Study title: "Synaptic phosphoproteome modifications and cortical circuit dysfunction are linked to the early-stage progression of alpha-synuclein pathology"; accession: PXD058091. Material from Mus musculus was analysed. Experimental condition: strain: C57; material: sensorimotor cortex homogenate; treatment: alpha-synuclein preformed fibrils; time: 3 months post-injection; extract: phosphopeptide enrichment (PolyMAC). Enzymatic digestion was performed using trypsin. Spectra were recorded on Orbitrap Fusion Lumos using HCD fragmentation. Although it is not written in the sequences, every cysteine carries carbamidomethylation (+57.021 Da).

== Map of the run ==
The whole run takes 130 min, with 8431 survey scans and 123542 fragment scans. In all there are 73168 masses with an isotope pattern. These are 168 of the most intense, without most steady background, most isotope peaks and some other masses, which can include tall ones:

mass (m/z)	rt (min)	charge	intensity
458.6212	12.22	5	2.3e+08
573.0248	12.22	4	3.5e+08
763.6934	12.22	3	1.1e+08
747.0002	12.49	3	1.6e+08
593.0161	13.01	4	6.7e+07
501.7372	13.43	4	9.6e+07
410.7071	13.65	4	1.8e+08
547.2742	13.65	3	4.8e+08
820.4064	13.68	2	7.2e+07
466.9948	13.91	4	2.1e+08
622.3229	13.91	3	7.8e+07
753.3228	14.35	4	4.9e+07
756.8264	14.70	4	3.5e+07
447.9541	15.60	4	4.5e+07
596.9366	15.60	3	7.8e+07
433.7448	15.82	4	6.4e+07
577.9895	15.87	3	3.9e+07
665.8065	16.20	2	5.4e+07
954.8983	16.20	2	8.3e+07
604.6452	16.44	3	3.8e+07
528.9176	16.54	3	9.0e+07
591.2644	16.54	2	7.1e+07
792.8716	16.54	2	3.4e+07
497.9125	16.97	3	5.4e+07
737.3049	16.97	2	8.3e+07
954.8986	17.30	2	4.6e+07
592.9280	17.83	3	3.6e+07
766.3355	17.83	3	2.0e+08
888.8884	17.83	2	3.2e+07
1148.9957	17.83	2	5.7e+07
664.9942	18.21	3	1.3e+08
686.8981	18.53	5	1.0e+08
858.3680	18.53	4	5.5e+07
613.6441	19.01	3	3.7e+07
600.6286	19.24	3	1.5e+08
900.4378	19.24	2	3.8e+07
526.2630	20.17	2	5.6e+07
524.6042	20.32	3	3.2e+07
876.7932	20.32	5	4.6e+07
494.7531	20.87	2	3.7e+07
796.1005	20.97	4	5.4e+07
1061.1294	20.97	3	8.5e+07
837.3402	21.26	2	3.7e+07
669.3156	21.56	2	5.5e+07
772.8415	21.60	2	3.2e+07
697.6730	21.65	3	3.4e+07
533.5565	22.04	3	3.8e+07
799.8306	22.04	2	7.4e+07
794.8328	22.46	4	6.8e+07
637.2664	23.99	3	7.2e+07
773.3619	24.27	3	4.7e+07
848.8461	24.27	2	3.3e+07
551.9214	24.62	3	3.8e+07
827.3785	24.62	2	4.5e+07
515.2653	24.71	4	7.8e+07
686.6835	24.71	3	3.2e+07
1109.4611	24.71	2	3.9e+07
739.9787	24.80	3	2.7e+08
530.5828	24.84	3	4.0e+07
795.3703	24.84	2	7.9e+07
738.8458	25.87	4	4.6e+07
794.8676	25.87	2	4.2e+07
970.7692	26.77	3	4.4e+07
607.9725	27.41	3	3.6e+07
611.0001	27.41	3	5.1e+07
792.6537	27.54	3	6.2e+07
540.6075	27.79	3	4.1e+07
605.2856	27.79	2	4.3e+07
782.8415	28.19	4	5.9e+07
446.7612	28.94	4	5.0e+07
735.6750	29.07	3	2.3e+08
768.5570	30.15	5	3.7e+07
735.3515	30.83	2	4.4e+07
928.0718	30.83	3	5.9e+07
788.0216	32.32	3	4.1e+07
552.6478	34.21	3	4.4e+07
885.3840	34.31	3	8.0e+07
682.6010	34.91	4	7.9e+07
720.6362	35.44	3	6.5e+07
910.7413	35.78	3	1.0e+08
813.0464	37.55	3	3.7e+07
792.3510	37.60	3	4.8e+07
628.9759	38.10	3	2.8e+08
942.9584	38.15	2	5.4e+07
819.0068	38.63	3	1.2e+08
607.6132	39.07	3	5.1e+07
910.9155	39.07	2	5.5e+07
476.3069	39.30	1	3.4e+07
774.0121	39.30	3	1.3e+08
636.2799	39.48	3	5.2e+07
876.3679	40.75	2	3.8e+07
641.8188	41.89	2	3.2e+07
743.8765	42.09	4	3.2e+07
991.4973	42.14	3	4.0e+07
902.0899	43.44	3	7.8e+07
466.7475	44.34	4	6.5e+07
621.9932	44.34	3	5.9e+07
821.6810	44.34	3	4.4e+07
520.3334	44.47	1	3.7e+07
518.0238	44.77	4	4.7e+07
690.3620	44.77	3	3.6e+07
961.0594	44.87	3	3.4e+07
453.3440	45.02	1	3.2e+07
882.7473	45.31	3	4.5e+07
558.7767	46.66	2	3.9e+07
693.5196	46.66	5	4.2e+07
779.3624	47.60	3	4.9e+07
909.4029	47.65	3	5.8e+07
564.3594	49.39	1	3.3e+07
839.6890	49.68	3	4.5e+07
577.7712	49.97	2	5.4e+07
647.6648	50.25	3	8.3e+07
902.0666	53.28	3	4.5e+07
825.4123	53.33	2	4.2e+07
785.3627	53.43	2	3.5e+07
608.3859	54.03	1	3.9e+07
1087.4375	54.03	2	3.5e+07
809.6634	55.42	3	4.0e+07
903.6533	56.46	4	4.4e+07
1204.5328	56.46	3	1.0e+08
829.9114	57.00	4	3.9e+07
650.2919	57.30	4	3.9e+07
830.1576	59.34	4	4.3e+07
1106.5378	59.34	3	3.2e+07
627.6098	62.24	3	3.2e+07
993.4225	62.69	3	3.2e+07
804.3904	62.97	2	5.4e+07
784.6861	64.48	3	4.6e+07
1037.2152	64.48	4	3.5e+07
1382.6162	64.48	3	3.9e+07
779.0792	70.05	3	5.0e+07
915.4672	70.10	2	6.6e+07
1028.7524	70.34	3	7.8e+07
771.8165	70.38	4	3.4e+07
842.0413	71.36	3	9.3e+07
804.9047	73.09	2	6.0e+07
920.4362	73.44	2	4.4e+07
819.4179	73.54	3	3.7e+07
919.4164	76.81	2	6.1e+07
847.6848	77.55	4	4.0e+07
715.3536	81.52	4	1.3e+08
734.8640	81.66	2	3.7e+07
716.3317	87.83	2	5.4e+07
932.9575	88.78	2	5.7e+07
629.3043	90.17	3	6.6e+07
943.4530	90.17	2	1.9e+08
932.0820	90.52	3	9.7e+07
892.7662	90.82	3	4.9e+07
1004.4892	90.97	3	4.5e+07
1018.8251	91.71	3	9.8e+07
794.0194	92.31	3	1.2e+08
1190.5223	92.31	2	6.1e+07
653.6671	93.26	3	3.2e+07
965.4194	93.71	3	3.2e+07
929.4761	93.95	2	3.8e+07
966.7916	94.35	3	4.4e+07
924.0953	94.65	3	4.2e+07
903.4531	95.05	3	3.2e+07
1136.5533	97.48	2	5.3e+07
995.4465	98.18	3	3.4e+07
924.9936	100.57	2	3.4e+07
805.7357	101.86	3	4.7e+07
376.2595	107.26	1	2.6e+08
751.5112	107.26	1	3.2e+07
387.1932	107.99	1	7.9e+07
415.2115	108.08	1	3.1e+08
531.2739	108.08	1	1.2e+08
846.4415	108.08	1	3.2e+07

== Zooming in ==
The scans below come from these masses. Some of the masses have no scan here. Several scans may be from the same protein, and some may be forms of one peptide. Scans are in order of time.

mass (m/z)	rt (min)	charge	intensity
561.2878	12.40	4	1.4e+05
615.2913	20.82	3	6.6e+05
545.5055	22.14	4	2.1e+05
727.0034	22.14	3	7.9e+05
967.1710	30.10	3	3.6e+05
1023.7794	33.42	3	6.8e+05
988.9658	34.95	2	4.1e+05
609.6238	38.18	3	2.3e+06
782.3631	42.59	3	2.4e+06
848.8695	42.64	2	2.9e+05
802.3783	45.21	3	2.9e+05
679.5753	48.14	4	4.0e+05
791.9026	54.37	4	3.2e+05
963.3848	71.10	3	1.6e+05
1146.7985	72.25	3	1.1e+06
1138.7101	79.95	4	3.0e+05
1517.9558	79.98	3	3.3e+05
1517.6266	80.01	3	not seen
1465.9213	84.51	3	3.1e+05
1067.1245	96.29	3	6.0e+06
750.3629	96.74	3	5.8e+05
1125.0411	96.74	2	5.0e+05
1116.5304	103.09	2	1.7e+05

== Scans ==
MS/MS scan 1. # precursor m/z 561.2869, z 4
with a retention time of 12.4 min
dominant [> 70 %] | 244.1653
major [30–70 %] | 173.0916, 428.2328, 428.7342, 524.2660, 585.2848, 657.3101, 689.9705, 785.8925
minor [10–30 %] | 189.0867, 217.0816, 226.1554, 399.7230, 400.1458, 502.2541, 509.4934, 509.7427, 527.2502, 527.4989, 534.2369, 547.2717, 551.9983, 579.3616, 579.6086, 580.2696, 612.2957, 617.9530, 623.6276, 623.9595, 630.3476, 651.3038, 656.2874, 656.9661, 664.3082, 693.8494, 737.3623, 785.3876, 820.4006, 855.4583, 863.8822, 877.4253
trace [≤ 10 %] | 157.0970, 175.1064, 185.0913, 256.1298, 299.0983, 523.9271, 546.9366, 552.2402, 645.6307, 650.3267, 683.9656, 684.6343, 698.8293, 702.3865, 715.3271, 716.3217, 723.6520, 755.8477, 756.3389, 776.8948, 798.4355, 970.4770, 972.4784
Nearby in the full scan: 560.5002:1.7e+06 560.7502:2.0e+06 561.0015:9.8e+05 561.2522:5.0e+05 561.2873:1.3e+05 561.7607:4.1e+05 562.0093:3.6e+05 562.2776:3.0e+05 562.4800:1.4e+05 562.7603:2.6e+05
Candidate peptides: {"YVDVPKPGMDVADAYVTFVR": "tentative, 60%"}
Source protein: Calcium-dependent secretion activator 1 (Cadps, Q80TJ1), if the peptide is right
Ions assigned:
855.4583  y7
428.2328  y7 2+
693.8494  y12 2+
702.3865  b6
428.7342  b8 2+
970.4770  b9-NH3

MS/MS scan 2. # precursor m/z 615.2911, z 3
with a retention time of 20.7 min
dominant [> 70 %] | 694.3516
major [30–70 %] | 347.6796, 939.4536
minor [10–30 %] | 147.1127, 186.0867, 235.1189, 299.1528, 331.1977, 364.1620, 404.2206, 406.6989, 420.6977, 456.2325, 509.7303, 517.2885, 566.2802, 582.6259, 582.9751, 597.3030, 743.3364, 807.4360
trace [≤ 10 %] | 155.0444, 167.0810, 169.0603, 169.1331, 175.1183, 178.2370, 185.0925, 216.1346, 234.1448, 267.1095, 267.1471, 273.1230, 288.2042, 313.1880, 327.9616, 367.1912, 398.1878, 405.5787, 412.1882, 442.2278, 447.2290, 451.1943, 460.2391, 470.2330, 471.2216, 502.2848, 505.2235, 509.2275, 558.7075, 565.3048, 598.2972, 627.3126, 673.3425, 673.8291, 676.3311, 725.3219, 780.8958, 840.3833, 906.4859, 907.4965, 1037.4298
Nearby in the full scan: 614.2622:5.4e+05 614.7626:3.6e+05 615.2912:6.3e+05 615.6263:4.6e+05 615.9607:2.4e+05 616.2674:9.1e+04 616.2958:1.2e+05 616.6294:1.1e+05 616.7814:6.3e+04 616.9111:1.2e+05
Candidate peptides: {"ANSKSEGS[+79.9663]PVLPHEPSK": "good, 95%"}
Source protein: Traf2 and NCK-interacting protein kinase (Tnik, P83510)
Ions assigned:
147.1127  y1
234.1448  y2
331.1977  y3
460.2391  y4
597.3030  y5
299.1528  y5 2+
694.3516  y6
347.6796  y6 2+
807.4360  y7
404.2206  y7 2+
502.2848  y9 2+
186.0867  b2
1037.4298  b10
216.1346  y2-H2O
313.1880  y3-H2O
442.2278  y4-H2O
565.3048  y11-H3PO4 2+
673.3425  y13-H3PO4 2+
169.0603  b2-NH3
470.2330  b5-H2O
471.2216  b5-NH3
743.3364  b8-H3PO4
840.3833  b9-H3PO4
420.6977  b9-H3PO4 2+
939.4536  b10-H3PO4
582.6259  parent-H3PO4 3+
167.0810  int PS-H2O
185.0925  int PS
235.1189  int PH
267.1095  int HE
364.1620  int PHE
451.1943  int HEPS

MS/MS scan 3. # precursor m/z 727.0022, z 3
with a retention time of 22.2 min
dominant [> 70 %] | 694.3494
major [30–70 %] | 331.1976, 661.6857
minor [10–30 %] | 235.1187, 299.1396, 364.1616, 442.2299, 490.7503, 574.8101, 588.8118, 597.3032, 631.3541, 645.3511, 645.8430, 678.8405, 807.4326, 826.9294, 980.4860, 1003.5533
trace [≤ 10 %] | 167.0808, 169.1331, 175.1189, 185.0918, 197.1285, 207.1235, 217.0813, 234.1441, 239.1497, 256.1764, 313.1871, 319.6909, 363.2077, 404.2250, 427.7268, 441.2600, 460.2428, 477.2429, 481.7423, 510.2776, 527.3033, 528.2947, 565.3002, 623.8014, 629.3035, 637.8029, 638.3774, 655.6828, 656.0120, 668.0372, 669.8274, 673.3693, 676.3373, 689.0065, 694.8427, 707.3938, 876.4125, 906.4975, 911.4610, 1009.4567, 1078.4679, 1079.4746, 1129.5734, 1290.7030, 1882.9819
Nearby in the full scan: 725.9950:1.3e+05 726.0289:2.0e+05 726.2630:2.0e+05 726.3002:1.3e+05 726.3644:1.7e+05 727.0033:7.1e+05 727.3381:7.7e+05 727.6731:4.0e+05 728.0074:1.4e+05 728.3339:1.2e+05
Against scan 2, this peptide measures about 335.13 Da heavier. The peaks in common include scan 2's y2, y3, y4, y5, y6, y7 and y7 2+.
Candidate peptides: {"VRANS[+79.9663]KSEGS[+79.9663]PVLPHEPSK": "tentative, 60%", "VRANSKS[+79.9663]EGS[+79.9663]PVLPHEPSK": "tentative, 40%"}
Source protein: Traf2 and NCK-interacting protein kinase (Tnik, P83510)
Ions assigned under the best match:
234.1441  y2
331.1976  y3
460.2428  y4
597.3032  y5
694.3494  y6
807.4326  y7
404.2250  y7 2+
906.4975  y8
1003.5533  y9
256.1764  b2
441.2600  b4
1009.4567  b9
313.1871  y3-H2O
442.2299  y4-H2O
676.3373  y6-H2O
565.3002  y11-H3PO4 2+
239.1497  b2-NH3
510.2776  b5-H3PO4
638.3774  b6-H3PO4
319.6909  b6-H3PO4 2+
363.2077  b7-H3PO4 2+
427.7268  b8-H3PO4 2+
911.4610  b9-H3PO4
1078.4679  b10-H3PO4
637.8029  b12-H3PO4 2+
167.0808  int PS-H2O
169.1331  int PV-CO
185.0918  int PS
197.1285  int PV
207.1235  int PH-CO
217.0813  int SE
235.1187  int PH
364.1616  int PHE
477.2429  int LPHE
673.3693  int PVLPHE
1079.4746  b10-H3PO4 isotope

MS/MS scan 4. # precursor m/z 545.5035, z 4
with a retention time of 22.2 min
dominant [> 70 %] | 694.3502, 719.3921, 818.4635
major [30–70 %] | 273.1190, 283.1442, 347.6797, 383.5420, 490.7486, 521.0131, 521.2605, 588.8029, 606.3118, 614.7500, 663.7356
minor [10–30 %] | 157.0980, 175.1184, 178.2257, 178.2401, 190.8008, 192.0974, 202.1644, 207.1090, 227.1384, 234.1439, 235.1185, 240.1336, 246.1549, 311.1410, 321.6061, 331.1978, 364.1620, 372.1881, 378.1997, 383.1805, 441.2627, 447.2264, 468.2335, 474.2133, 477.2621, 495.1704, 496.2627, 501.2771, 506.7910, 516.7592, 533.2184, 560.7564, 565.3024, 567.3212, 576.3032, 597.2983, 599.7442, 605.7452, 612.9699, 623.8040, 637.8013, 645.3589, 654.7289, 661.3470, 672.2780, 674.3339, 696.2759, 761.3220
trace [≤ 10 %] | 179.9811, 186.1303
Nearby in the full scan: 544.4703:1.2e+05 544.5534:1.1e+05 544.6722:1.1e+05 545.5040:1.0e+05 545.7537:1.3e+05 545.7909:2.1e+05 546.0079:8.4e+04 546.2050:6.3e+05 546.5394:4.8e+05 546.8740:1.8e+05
Candidate peptides: {"VRANS[+79.9663]KSEGS[+79.9663]PVLPHEPSK": "tentative, 45%", "VRANSKS[+79.9663]EGS[+79.9663]PVLPHEPSK": "tentative, 45%"}
Source protein: Traf2 and NCK-interacting protein kinase (Tnik, P83510)
Ions assigned under the best match:
234.1439  y2
331.1978  y3
597.2983  y5
694.3502  y6
347.6797  y6 2+
157.0980  y3-H2O 2+
565.3024  y11-H3PO4 2+
637.8013  b12-H3PO4 2+
521.0131  parent-H3PO4 4+
521.2605  parent-H3PO4 4+ isotope
Apparently also in the isolation window: SGQVLEVSGSK (2+), giving b3 273.1190, b4 372.1881, y4 378.1997, y6 606.3118, y7 719.3921, y8 818.4635

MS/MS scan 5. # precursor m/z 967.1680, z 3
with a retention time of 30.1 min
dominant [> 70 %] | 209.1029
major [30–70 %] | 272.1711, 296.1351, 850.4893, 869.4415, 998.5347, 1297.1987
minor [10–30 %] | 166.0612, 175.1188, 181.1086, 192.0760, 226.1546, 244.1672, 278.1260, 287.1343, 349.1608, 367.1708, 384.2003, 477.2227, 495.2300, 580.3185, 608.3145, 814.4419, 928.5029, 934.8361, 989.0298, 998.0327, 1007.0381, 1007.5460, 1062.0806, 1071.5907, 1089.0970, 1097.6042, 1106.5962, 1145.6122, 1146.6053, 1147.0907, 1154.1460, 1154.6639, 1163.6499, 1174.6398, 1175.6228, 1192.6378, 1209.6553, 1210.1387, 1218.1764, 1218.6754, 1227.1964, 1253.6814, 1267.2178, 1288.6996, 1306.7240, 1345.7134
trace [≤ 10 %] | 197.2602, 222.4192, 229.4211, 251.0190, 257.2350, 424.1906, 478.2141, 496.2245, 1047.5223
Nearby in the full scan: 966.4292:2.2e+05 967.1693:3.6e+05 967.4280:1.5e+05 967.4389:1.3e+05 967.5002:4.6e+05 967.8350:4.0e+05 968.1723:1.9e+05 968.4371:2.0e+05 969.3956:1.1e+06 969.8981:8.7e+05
Candidate peptides: {"AHSAQIAKPIRPGHYPASS[+79.9663]PTAVHAVR": "fair, 80%", "AHSAQIAKPIRPGHYPAS[+79.9663]SPTAVHAVR": "speculative, 10%"}
Source protein: Kinesin heavy chain isoform 5C (Kif5c, P28738)
Ions assigned under the best match:
175.1188  y1
850.4893  y8
209.1029  b2
296.1351  b3
367.1708  b4
495.2300  b5
608.3145  b6
814.4419  b15 2+
1174.6398  y12-H3PO4
998.0327  y19-H3PO4 2+
1062.0806  y20-H3PO4 2+
1097.6042  y21-H3PO4 2+
1154.1460  y22-H3PO4 2+
1218.1764  y23-H3PO4 2+
1253.6814  y24-H3PO4 2+
1297.1987  y25-H3PO4 2+
278.1260  b3-H2O
349.1608  b4-H2O
477.2227  b5-H2O
181.1086  a2
580.3185  a6
226.1546  int KP
287.1343  int SAQ
424.1906  int HSAQ
998.5347  y19-H3PO4 2+ isotope
1218.6754  y23-H3PO4 2+ isotope

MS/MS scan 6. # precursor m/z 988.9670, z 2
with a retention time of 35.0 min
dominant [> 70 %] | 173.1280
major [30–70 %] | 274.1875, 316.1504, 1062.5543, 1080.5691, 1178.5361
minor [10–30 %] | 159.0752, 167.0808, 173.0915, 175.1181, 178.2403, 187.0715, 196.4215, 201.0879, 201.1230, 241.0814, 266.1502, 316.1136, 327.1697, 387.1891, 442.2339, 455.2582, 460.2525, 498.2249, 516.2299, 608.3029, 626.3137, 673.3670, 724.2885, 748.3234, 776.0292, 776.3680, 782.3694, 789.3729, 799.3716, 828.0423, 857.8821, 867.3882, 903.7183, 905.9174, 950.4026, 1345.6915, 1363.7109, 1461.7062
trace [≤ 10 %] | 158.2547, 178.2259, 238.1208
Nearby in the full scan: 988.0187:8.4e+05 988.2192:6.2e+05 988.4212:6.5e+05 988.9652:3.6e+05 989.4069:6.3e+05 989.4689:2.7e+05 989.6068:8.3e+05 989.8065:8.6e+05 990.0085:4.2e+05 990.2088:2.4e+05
Candidate peptides: {"SLDAEPSVPSAAKPSS[+79.9663]PEK": "fair, 70%", "SLDAEPSVPSAAKPS[+79.9663]SPEK": "speculative, 15%"}
Source protein: Pogo transposable element with ZNF domain (Pogz, Q8BZH4)
Ions assigned under the best match:
724.2885  y6
1178.5361  y11
1461.7062  y14
201.1230  b2
316.1504  b3
387.1891  b4
516.2299  b5
799.3716  b8
442.2339  y4-H3PO4
626.3137  y6-H3PO4
1080.5691  y11-H3PO4
1363.7109  y14-H3PO4
498.2249  b5-H2O
173.1280  a2
159.0752  int SA
173.0915  int AE-CO
187.0715  int DA
201.0879  int AE
316.1136  int DAE
455.2582  int PSAAK

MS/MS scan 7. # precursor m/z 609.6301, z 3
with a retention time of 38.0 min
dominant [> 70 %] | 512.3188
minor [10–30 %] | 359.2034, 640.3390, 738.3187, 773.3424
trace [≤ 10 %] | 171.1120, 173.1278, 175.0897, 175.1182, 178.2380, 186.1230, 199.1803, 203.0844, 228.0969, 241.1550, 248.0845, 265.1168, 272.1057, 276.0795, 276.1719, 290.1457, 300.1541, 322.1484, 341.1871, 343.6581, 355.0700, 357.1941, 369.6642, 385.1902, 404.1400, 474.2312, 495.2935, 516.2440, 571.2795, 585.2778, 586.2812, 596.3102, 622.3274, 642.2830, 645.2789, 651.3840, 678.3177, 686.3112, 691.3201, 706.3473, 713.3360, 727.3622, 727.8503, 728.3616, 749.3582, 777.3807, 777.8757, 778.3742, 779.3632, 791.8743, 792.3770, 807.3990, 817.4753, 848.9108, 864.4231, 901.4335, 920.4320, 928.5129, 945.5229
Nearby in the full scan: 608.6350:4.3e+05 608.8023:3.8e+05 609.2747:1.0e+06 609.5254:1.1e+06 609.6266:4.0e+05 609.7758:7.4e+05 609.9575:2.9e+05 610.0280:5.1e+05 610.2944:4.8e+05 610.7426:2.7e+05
Candidate peptides: {"SGKYDLDFKSPDDPSR": "speculative, 30%", "SLEWVGDINPYYGGTR": "speculative, 25%"}
Source protein: Alpha-enolase (Eno1, P17182), if the peptide is right
Ions assigned under the best match:
175.1182  y1
359.2034  y3
474.2312  y4
686.3112  y6
343.6581  y6 2+
773.3424  y7
901.4335  y8
779.3632  b7
571.2795  b10 2+
516.2440  y9-NH3 2+

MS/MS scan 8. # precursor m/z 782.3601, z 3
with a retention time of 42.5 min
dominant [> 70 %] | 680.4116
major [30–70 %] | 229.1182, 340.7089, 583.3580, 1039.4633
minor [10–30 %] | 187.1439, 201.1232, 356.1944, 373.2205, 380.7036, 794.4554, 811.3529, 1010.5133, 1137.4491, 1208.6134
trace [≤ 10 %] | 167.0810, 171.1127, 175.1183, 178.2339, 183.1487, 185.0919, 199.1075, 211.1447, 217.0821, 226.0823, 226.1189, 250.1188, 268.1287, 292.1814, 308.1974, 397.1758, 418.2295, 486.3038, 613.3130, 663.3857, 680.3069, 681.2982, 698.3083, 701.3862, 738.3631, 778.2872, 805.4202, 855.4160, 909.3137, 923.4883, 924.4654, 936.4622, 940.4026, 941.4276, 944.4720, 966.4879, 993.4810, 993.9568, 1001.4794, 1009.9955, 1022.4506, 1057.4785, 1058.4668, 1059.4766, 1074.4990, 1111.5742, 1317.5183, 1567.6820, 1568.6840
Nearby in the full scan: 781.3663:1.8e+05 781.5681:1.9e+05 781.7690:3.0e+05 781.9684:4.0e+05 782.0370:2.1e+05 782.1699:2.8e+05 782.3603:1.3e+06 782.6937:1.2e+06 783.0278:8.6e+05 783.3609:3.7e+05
Candidate peptides: {"VEMPRQNS[+79.9663]DPTSENPPLPTR": "firm, 99%"}
Source protein: Traf2 and NCK-interacting protein kinase (Tnik, P83510)
Ions assigned:
175.1183  y1
373.2205  y3
486.3038  y4
583.3580  y5
292.1814  y5 2+
680.4116  y6
340.7089  y6 2+
794.4554  y7
923.4883  y8
1010.5133  y9
1111.5742  y10
1208.6134  y11
229.1182  b2
613.3130  b5
855.4160  b7
1137.4491  b9
356.1944  y3-NH3
663.3857  y6-NH3
944.4720  y17-H3PO4 2+
1009.9955  y18-H3PO4 2+
1074.4990  y19-H3PO4 2+
1039.4633  b9-H3PO4
1317.5183  b11-H2O
1567.6820  b14-H3PO4
201.1232  a2
171.1127  int PT-CO
183.1487  int PL-CO
199.1075  int PT
211.1447  int PL
217.0821  int SE
308.1974  int PPL
778.2872  int PRQNS[+79.9663]D
1568.6840  b14-H3PO4 isotope

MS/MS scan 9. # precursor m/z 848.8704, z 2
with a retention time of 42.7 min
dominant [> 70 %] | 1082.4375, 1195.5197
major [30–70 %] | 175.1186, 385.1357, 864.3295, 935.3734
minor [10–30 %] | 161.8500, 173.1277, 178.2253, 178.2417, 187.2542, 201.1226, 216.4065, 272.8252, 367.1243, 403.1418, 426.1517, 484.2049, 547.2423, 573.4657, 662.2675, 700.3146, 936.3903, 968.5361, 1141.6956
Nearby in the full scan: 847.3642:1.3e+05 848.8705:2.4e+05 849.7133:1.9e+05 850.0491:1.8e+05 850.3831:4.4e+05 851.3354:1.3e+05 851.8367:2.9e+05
Candidate peptides: {"EGDTVIFASDDEQDR": "firm, 99%"}
Source protein: Calcium-dependent secretion activator 1 (Cadps, Q80TJ1) (or a close relative)
Ions assigned:
175.1186  y1
547.2423  y4
662.2675  y5
864.3295  y7
935.3734  y8
1082.4375  y9
1195.5197  y10
403.1418  b4
385.1357  b4-H2O
484.2049  b5-H2O
173.1277  int TV-CO
201.1226  int TV

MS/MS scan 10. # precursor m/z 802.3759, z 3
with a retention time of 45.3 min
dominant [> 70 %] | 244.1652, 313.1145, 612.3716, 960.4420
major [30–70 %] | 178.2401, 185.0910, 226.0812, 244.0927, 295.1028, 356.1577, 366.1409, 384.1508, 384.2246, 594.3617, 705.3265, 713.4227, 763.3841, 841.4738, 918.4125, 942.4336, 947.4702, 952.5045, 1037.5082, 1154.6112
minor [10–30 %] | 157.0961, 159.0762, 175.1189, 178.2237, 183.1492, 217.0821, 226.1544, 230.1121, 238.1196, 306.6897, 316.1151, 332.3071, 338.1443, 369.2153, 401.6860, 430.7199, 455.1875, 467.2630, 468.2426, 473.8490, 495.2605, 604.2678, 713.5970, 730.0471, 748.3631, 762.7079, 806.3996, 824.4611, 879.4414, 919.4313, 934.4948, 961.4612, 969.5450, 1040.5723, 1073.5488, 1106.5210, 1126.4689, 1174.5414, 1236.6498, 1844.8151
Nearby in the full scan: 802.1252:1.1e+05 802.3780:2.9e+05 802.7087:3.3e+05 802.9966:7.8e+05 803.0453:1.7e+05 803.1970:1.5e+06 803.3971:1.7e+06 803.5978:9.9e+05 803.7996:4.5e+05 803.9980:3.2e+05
Candidate peptides: {"AAS[+79.9663]PVRGAQLAEDVGTPTGGGEER": "good, 90%"}
Source protein: Pantothenate kinase 1 (Pank1, Q8K4K6)
Ions assigned:
175.1189  y1
604.2678  y6
705.3265  y7
401.6860  y8 2+
960.4420  y10
1174.5414  y12
918.4125  b9
942.4336  y10-H2O
467.2630  b10-H3PO4 2+

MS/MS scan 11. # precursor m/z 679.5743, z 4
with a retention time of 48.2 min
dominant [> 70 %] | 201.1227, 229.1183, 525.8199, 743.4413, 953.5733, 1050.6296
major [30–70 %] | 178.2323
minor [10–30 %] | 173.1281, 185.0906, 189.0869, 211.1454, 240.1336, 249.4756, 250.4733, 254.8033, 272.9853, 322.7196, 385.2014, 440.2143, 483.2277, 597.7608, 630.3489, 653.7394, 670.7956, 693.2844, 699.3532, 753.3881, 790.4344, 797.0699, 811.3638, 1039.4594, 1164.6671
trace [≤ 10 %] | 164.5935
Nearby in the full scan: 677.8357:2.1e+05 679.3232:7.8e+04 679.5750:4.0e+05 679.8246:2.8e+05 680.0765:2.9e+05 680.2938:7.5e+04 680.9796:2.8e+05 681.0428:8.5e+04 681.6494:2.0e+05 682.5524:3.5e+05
Relative to scan 8, the neutral mass is about 370.21 Da heavier. The peaks in common include scan 8's b2. Moved by the same mass, divided by the ion's charge: that scan's y3 to 743.4413 (y6 here), y5 to 953.5733 (y8 here), y6 to 1050.6296 (y9 here), y6 2+ to 525.8199 (y9 2+ here), y7 to 1164.6671 (y10 here).
Candidate peptides: {"VEMPRQNS[+79.9663]DPTSENPPLPTRIEK": "fair, 80%", "VEMPRQNSDPTS[+79.9663]ENPPLPTRIEK": "speculative, 5%"}
Source protein: Traf2 and NCK-interacting protein kinase (Tnik, P83510)
Ions assigned under the best match:
743.4413  y6
953.5733  y8
1050.6296  y9
525.8199  y9 2+
1164.6671  y10
229.1183  b2
1039.4594  b9-H3PO4
201.1227  a2
189.0869  int TS
211.1454  int PL
385.2014  int MPR

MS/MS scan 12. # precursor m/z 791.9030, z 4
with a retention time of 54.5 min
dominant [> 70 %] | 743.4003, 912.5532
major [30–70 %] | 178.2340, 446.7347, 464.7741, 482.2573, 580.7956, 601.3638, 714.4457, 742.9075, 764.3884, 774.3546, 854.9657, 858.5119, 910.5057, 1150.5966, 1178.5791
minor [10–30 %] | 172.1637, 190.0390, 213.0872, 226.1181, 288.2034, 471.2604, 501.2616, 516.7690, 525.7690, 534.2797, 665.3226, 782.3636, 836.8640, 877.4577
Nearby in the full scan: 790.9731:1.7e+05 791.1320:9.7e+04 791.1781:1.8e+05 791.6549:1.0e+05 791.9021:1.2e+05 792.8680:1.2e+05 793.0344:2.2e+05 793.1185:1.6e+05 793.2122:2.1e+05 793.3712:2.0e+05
Candidate peptides: {"LRVEHEQASQPT[+79.9663]PEKAQQN[+0.9840]PTLLAELR": "tentative, 40%", "LRVEHEQASQPT[+79.9663]PEKAQQNPTLLAELR with an M+1 precursor": "speculative, 30%", "LRVEHEQASQPT[+79.9663]PEKAQ[+0.9840]QNPTLLAELR": "speculative, 10%", "LRVEHEQASQPT[+79.9663]PEKAQQ[+0.9840]NPTLLAELR": "speculative, 10%"}
Source protein: Dystrobrevin alpha (Dtna, Q9D2N4)
Ions assigned under the best match:
288.2034  y2
601.3638  y5
714.4457  y6
912.5532  y8
854.9657  y15 2+
446.7347  b7 2+
482.2573  b8 2+
525.7690  b9 2+
1178.5791  b10
471.2604  y4-NH3
516.7690  b9-H2O 2+
580.7956  b10-H2O 2+
1150.5966  a10
213.0872  int N[+0.9840]P
226.1181  int QP

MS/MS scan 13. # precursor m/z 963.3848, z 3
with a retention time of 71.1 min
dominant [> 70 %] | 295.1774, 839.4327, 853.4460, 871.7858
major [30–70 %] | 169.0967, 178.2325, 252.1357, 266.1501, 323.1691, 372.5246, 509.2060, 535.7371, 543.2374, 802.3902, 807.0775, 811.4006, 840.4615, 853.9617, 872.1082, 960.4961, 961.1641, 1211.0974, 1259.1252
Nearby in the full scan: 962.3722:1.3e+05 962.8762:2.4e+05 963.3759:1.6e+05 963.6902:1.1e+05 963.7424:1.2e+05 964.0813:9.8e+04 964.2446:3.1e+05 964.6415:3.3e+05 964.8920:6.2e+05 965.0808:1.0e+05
Candidate peptides: none found

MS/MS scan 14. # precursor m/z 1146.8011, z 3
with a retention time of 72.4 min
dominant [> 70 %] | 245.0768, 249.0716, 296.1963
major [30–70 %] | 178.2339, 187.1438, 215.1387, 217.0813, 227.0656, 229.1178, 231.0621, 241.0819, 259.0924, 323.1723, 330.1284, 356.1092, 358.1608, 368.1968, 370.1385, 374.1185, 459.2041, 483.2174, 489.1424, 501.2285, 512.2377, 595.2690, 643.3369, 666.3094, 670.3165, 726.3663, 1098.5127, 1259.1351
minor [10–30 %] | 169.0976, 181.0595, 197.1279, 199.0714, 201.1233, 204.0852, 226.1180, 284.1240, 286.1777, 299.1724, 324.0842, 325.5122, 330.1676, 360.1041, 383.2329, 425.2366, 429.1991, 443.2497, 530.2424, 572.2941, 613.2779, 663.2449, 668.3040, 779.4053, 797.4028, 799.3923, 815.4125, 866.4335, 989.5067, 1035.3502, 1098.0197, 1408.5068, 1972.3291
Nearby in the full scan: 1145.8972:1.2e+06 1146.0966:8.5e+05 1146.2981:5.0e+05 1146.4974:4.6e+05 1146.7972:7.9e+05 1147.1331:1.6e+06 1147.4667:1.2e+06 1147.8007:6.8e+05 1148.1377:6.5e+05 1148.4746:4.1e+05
Candidate peptides: {"LTVEEATASVSEGGGLQGIS[+79.9663]M[+15.9949]KDSDEEDEEDD": "speculative, 25%", "LTVEEATASVSEGGGLQGISM[+15.9949]KDS[+79.9663]DEEDEEDD": "speculative, 15%", "LTVEEATASVS[+79.9663]EGGGLQGISM[+15.9949]KDSDEEDEEDD": "speculative, 10%"}
Source protein: Calcium-dependent secretion activator 1 (Cadps, Q80TJ1), if the peptide is right
Ions assigned under the best match:
249.0716  y2
215.1387  b2
443.2497  b4
572.2941  b5
815.4125  b8
231.0621  y2-H2O
360.1041  y3-H2O
489.1424  y4-H2O
197.1279  b2-H2O
296.1963  b3-H2O
425.2366  b4-H2O
726.3663  b7-H2O
797.4028  b8-H2O
187.1438  a2
299.1724  int GLQ
330.1284  int EEA
330.1676  int TVE
356.1092  int DEE-H2O
358.1608  int VEE
374.1185  int DEE
429.1991  int VEEA

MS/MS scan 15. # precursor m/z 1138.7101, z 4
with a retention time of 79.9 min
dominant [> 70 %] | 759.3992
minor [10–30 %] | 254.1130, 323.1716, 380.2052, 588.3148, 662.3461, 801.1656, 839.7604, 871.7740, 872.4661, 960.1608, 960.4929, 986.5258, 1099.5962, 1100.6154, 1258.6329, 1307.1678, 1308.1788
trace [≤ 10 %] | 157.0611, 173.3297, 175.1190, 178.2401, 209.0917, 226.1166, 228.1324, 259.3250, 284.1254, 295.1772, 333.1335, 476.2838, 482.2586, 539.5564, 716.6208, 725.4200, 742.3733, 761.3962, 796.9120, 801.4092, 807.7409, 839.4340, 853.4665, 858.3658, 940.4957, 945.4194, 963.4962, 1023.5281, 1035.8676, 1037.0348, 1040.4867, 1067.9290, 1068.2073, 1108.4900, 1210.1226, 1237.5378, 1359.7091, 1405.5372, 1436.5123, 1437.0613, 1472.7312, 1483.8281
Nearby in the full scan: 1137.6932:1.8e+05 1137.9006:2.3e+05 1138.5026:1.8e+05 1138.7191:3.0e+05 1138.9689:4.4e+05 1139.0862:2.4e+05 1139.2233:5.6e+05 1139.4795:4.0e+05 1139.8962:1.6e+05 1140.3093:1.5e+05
Candidate peptides: {"RGEKDETEYEY[+79.9663]S[+79.9663]GSEEEEEEN[+0.9840]DSGEPSSILNLPGESTLR": "speculative, 15%", "RGEKDETEYEYS[+79.9663]GS[+79.9663]EEEEEENDSGEPSSILNLPGESTLR with an M+1 precursor": "speculative, 10%", "RGEKDETEYEYS[+79.9663]GSEEEEEENDS[+79.9663]GEPSSILNLPGESTLR with an M+1 precursor": "speculative, 10%", "RGEKDETEYEYSGS[+79.9663]EEEEEENDS[+79.9663]GEPSSILNLPGESTLR with an M+1 precursor": "speculative, 5%"}
Source protein: Traf2 and NCK-interacting protein kinase (Tnik, P83510), if the peptide is right
Ions assigned under the best match:
175.1190  y1
476.2838  y4
662.3461  y6
759.3992  y7
380.2052  y7 2+
986.5258  y9
1099.5962  y10
1483.8281  y14
945.4194  b8
1108.4900  b9
1237.5378  b10
742.3733  y7-NH3
284.1254  int GEP

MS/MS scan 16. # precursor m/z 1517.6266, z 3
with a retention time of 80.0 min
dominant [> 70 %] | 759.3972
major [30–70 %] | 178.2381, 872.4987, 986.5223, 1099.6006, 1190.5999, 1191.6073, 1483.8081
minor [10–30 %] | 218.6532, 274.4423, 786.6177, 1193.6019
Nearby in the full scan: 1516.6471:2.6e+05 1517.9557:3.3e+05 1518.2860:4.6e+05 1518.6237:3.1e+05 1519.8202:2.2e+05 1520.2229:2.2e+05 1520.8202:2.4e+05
Candidate peptides: unknown

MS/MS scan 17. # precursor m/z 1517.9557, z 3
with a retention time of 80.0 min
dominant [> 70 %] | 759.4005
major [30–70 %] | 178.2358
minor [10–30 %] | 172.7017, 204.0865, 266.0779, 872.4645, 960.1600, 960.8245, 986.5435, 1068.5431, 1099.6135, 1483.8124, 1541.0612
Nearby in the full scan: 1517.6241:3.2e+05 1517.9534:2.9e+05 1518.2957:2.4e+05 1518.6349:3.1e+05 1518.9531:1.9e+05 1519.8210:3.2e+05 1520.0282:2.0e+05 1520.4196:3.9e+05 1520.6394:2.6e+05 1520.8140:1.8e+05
Candidate peptides: unassigned

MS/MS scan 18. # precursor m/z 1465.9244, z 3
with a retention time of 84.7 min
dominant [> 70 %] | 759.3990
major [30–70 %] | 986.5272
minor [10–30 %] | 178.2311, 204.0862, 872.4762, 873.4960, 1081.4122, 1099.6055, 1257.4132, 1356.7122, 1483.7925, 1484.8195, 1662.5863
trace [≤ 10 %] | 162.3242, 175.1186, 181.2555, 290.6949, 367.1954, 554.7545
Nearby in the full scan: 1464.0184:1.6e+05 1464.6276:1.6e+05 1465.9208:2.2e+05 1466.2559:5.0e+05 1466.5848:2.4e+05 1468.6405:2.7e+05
Candidate peptides: {"GEKDETEYEYS[+79.9663]GSEEEEEENDS[+79.9663]GEPSSILNLPGESTLR with an M+1 precursor": "speculative, 10%", "GEKDETEYEYSGS[+79.9663]EEEEEENDS[+79.9663]GEPSSILNLPGESTLR with an M+1 precursor": "speculative, 10%", "GEKDETEYEYS[+79.9663]GS[+79.9663]EEEEEENDSGEPSSILNLPGESTLR with an M+1 precursor": "speculative, 10%"}
Source protein: Traf2 and NCK-interacting protein kinase (Tnik, P83510), if the peptide is right
Ions assigned under the best match:
175.1186  y1
759.3990  y7
872.4762  y8
986.5272  y9
1099.6055  y10
1483.7925  y14
1081.4122  b9

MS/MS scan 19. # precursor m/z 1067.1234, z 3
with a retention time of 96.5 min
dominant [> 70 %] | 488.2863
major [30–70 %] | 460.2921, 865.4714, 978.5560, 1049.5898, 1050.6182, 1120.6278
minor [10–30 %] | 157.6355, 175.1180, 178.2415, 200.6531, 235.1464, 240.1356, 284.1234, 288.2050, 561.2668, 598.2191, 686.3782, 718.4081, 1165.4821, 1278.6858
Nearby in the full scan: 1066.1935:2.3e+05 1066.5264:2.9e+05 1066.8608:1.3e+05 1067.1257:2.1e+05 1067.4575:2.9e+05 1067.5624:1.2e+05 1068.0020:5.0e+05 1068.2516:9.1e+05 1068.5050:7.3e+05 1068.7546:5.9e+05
Candidate peptides: {"VYQTS[+79.9663]PTDEDEEDDESSAAALFTSELLR with an M+1 precursor": "tentative, 60%", "VYQT[+79.9663]SPTDEDEEDDESSAAALFTSELLR with an M+1 precursor": "speculative, 10%", "VYQTSPTDEDEEDDES[+79.9663]SAAALFTSELLR with an M+1 precursor": "speculative, 10%"}
Source protein: Traf2 and NCK-interacting protein kinase (Tnik, P83510), if the peptide is right
Ions assigned under the best match:
175.1180  y1
288.2050  y2
718.4081  y6
865.4714  y7
978.5560  y8
1049.5898  y9
1120.6278  y10
1278.6858  y12
561.2668  b5-H3PO4

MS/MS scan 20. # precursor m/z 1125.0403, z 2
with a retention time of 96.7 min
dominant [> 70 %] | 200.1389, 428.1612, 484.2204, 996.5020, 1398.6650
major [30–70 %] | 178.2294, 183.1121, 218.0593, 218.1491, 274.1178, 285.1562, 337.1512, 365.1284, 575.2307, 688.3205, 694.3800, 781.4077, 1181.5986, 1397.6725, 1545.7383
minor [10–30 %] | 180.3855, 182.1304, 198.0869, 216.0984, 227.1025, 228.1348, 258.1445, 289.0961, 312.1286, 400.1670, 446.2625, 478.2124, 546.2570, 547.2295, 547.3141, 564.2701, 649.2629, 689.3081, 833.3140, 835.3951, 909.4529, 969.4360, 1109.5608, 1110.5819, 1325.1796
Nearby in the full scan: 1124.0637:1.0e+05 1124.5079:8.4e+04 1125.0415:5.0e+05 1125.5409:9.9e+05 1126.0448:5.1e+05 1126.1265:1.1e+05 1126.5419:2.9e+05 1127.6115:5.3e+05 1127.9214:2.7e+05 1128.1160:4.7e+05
Candidate peptides: {"QVGCFLFGCAISQSFTDIAK": "firm, 99%"}
Source protein: Phospholipid phosphatase 3 (Plpp3, Q99JY8)
Ions assigned:
218.1491  y2
446.2625  y4
547.3141  y5
694.3800  y6
781.4077  y7
996.5020  y9
1397.6725  y13
228.1348  b2
285.1562  b3
428.1612  b4-NH3
575.2307  b5-NH3
688.3205  b6-NH3
835.3951  b7-NH3
200.1389  a2
198.0869  int SQ-H2O
216.0984  int SQ
218.0593  int GC
289.0961  int GCA
365.1284  int GCF
478.2124  int GCFL

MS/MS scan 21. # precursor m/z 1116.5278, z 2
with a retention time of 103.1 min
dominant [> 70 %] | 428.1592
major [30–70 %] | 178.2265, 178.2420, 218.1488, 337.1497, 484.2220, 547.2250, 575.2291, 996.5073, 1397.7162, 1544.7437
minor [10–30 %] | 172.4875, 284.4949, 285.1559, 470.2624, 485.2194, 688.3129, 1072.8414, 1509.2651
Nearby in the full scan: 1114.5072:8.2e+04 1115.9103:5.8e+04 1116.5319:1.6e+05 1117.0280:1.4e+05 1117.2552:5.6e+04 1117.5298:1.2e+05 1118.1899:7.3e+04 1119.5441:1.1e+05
Candidate peptides: {"[-17.0265]-QVGCFLFGCAISQSFTDIAK": "good, 90%"}
Source protein: Phospholipid phosphatase 3 (Plpp3, Q99JY8)
Ions assigned:
218.1488  y2
996.5073  y9
1544.7437  y14
428.1592  b4
575.2291  b5
688.3129  b6

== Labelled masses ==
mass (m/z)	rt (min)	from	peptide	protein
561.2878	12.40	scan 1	YVDVPKPGMDVADAYVTFVR (uncertain)	Cadps, if the peptide is right
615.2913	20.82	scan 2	ANSKSEGS[+79.9663]PVLPHEPSK	Tnik
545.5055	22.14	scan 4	VRANS[+79.9663]KSEGS[+79.9663]PVLPHEPSK (site uncertain)	Tnik
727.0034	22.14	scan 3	VRANS[+79.9663]KSEGS[+79.9663]PVLPHEPSK (site uncertain)	Tnik
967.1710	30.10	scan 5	AHSAQIAKPIRPGHYPASS[+79.9663]PTAVHAVR (site uncertain)	Kif5c
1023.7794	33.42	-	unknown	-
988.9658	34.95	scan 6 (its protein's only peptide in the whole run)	SLDAEPSVPSAAKPSS[+79.9663]PEK (site uncertain)	Pogz (rests on one peptide)
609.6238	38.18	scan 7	SGKYDLDFKSPDDPSR (only a guess)	Eno1, if the peptide is right
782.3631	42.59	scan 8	VEMPRQNS[+79.9663]DPTSENPPLPTR	Tnik
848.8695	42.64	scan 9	EGDTVIFASDDEQDR	Cadps (or a close relative)
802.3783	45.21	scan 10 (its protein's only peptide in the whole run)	AAS[+79.9663]PVRGAQLAEDVGTPTGGGEER	Pank1 (rests on one peptide)
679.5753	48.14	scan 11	VEMPRQNS[+79.9663]DPTSENPPLPTRIEK (site uncertain)	Tnik
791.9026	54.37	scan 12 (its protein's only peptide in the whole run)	LRVEHEQASQPT[+79.9663]PEKAQQN[+0.9840]PTLLAELR (uncertain)	Dtna (rests on one peptide)
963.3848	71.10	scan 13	unknown	-
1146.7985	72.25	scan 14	LTVEEATASVSEGGGLQGIS[+79.9663]M[+15.9949]KDSDEEDEEDD (only a guess)	Cadps, if the peptide is right
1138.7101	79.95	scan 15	RGEKDETEYEY[+79.9663]S[+79.9663]GSEEEEEEN[+0.9840]DSGEPSSILNLPGESTLR (only a guess)	Tnik, if the peptide is right
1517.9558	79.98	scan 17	unknown	-
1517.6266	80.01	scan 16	unknown	-
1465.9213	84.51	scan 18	GEKDETEYEYS[+79.9663]GSEEEEEENDS[+79.9663]GEPSSILNLPGESTLR with an M+1 precursor (only a guess)	Tnik, if the peptide is right
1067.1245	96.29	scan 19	VYQTS[+79.9663]PTDEDEEDDESSAAALFTSELLR with an M+1 precursor (uncertain)	Tnik, if the peptide is right
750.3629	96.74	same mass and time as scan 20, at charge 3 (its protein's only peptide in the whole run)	QVGCFLFGCAISQSFTDIAK	Plpp3 (rests on one peptide)
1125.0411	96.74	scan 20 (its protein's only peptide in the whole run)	QVGCFLFGCAISQSFTDIAK	Plpp3 (rests on one peptide)
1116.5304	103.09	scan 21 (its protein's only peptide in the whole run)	[-17.0265]-QVGCFLFGCAISQSFTDIAK	Plpp3 (rests on one peptide)

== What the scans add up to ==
- Scans 2, 3, 4, 8 and 11: 4 peptides of Traf2 and NCK-interacting protein kinase (Tnik, P83510). These scans cover residues 604-626 and 731-749 of its 1323 residues. Scans 15, 18 and 19 may belong here too.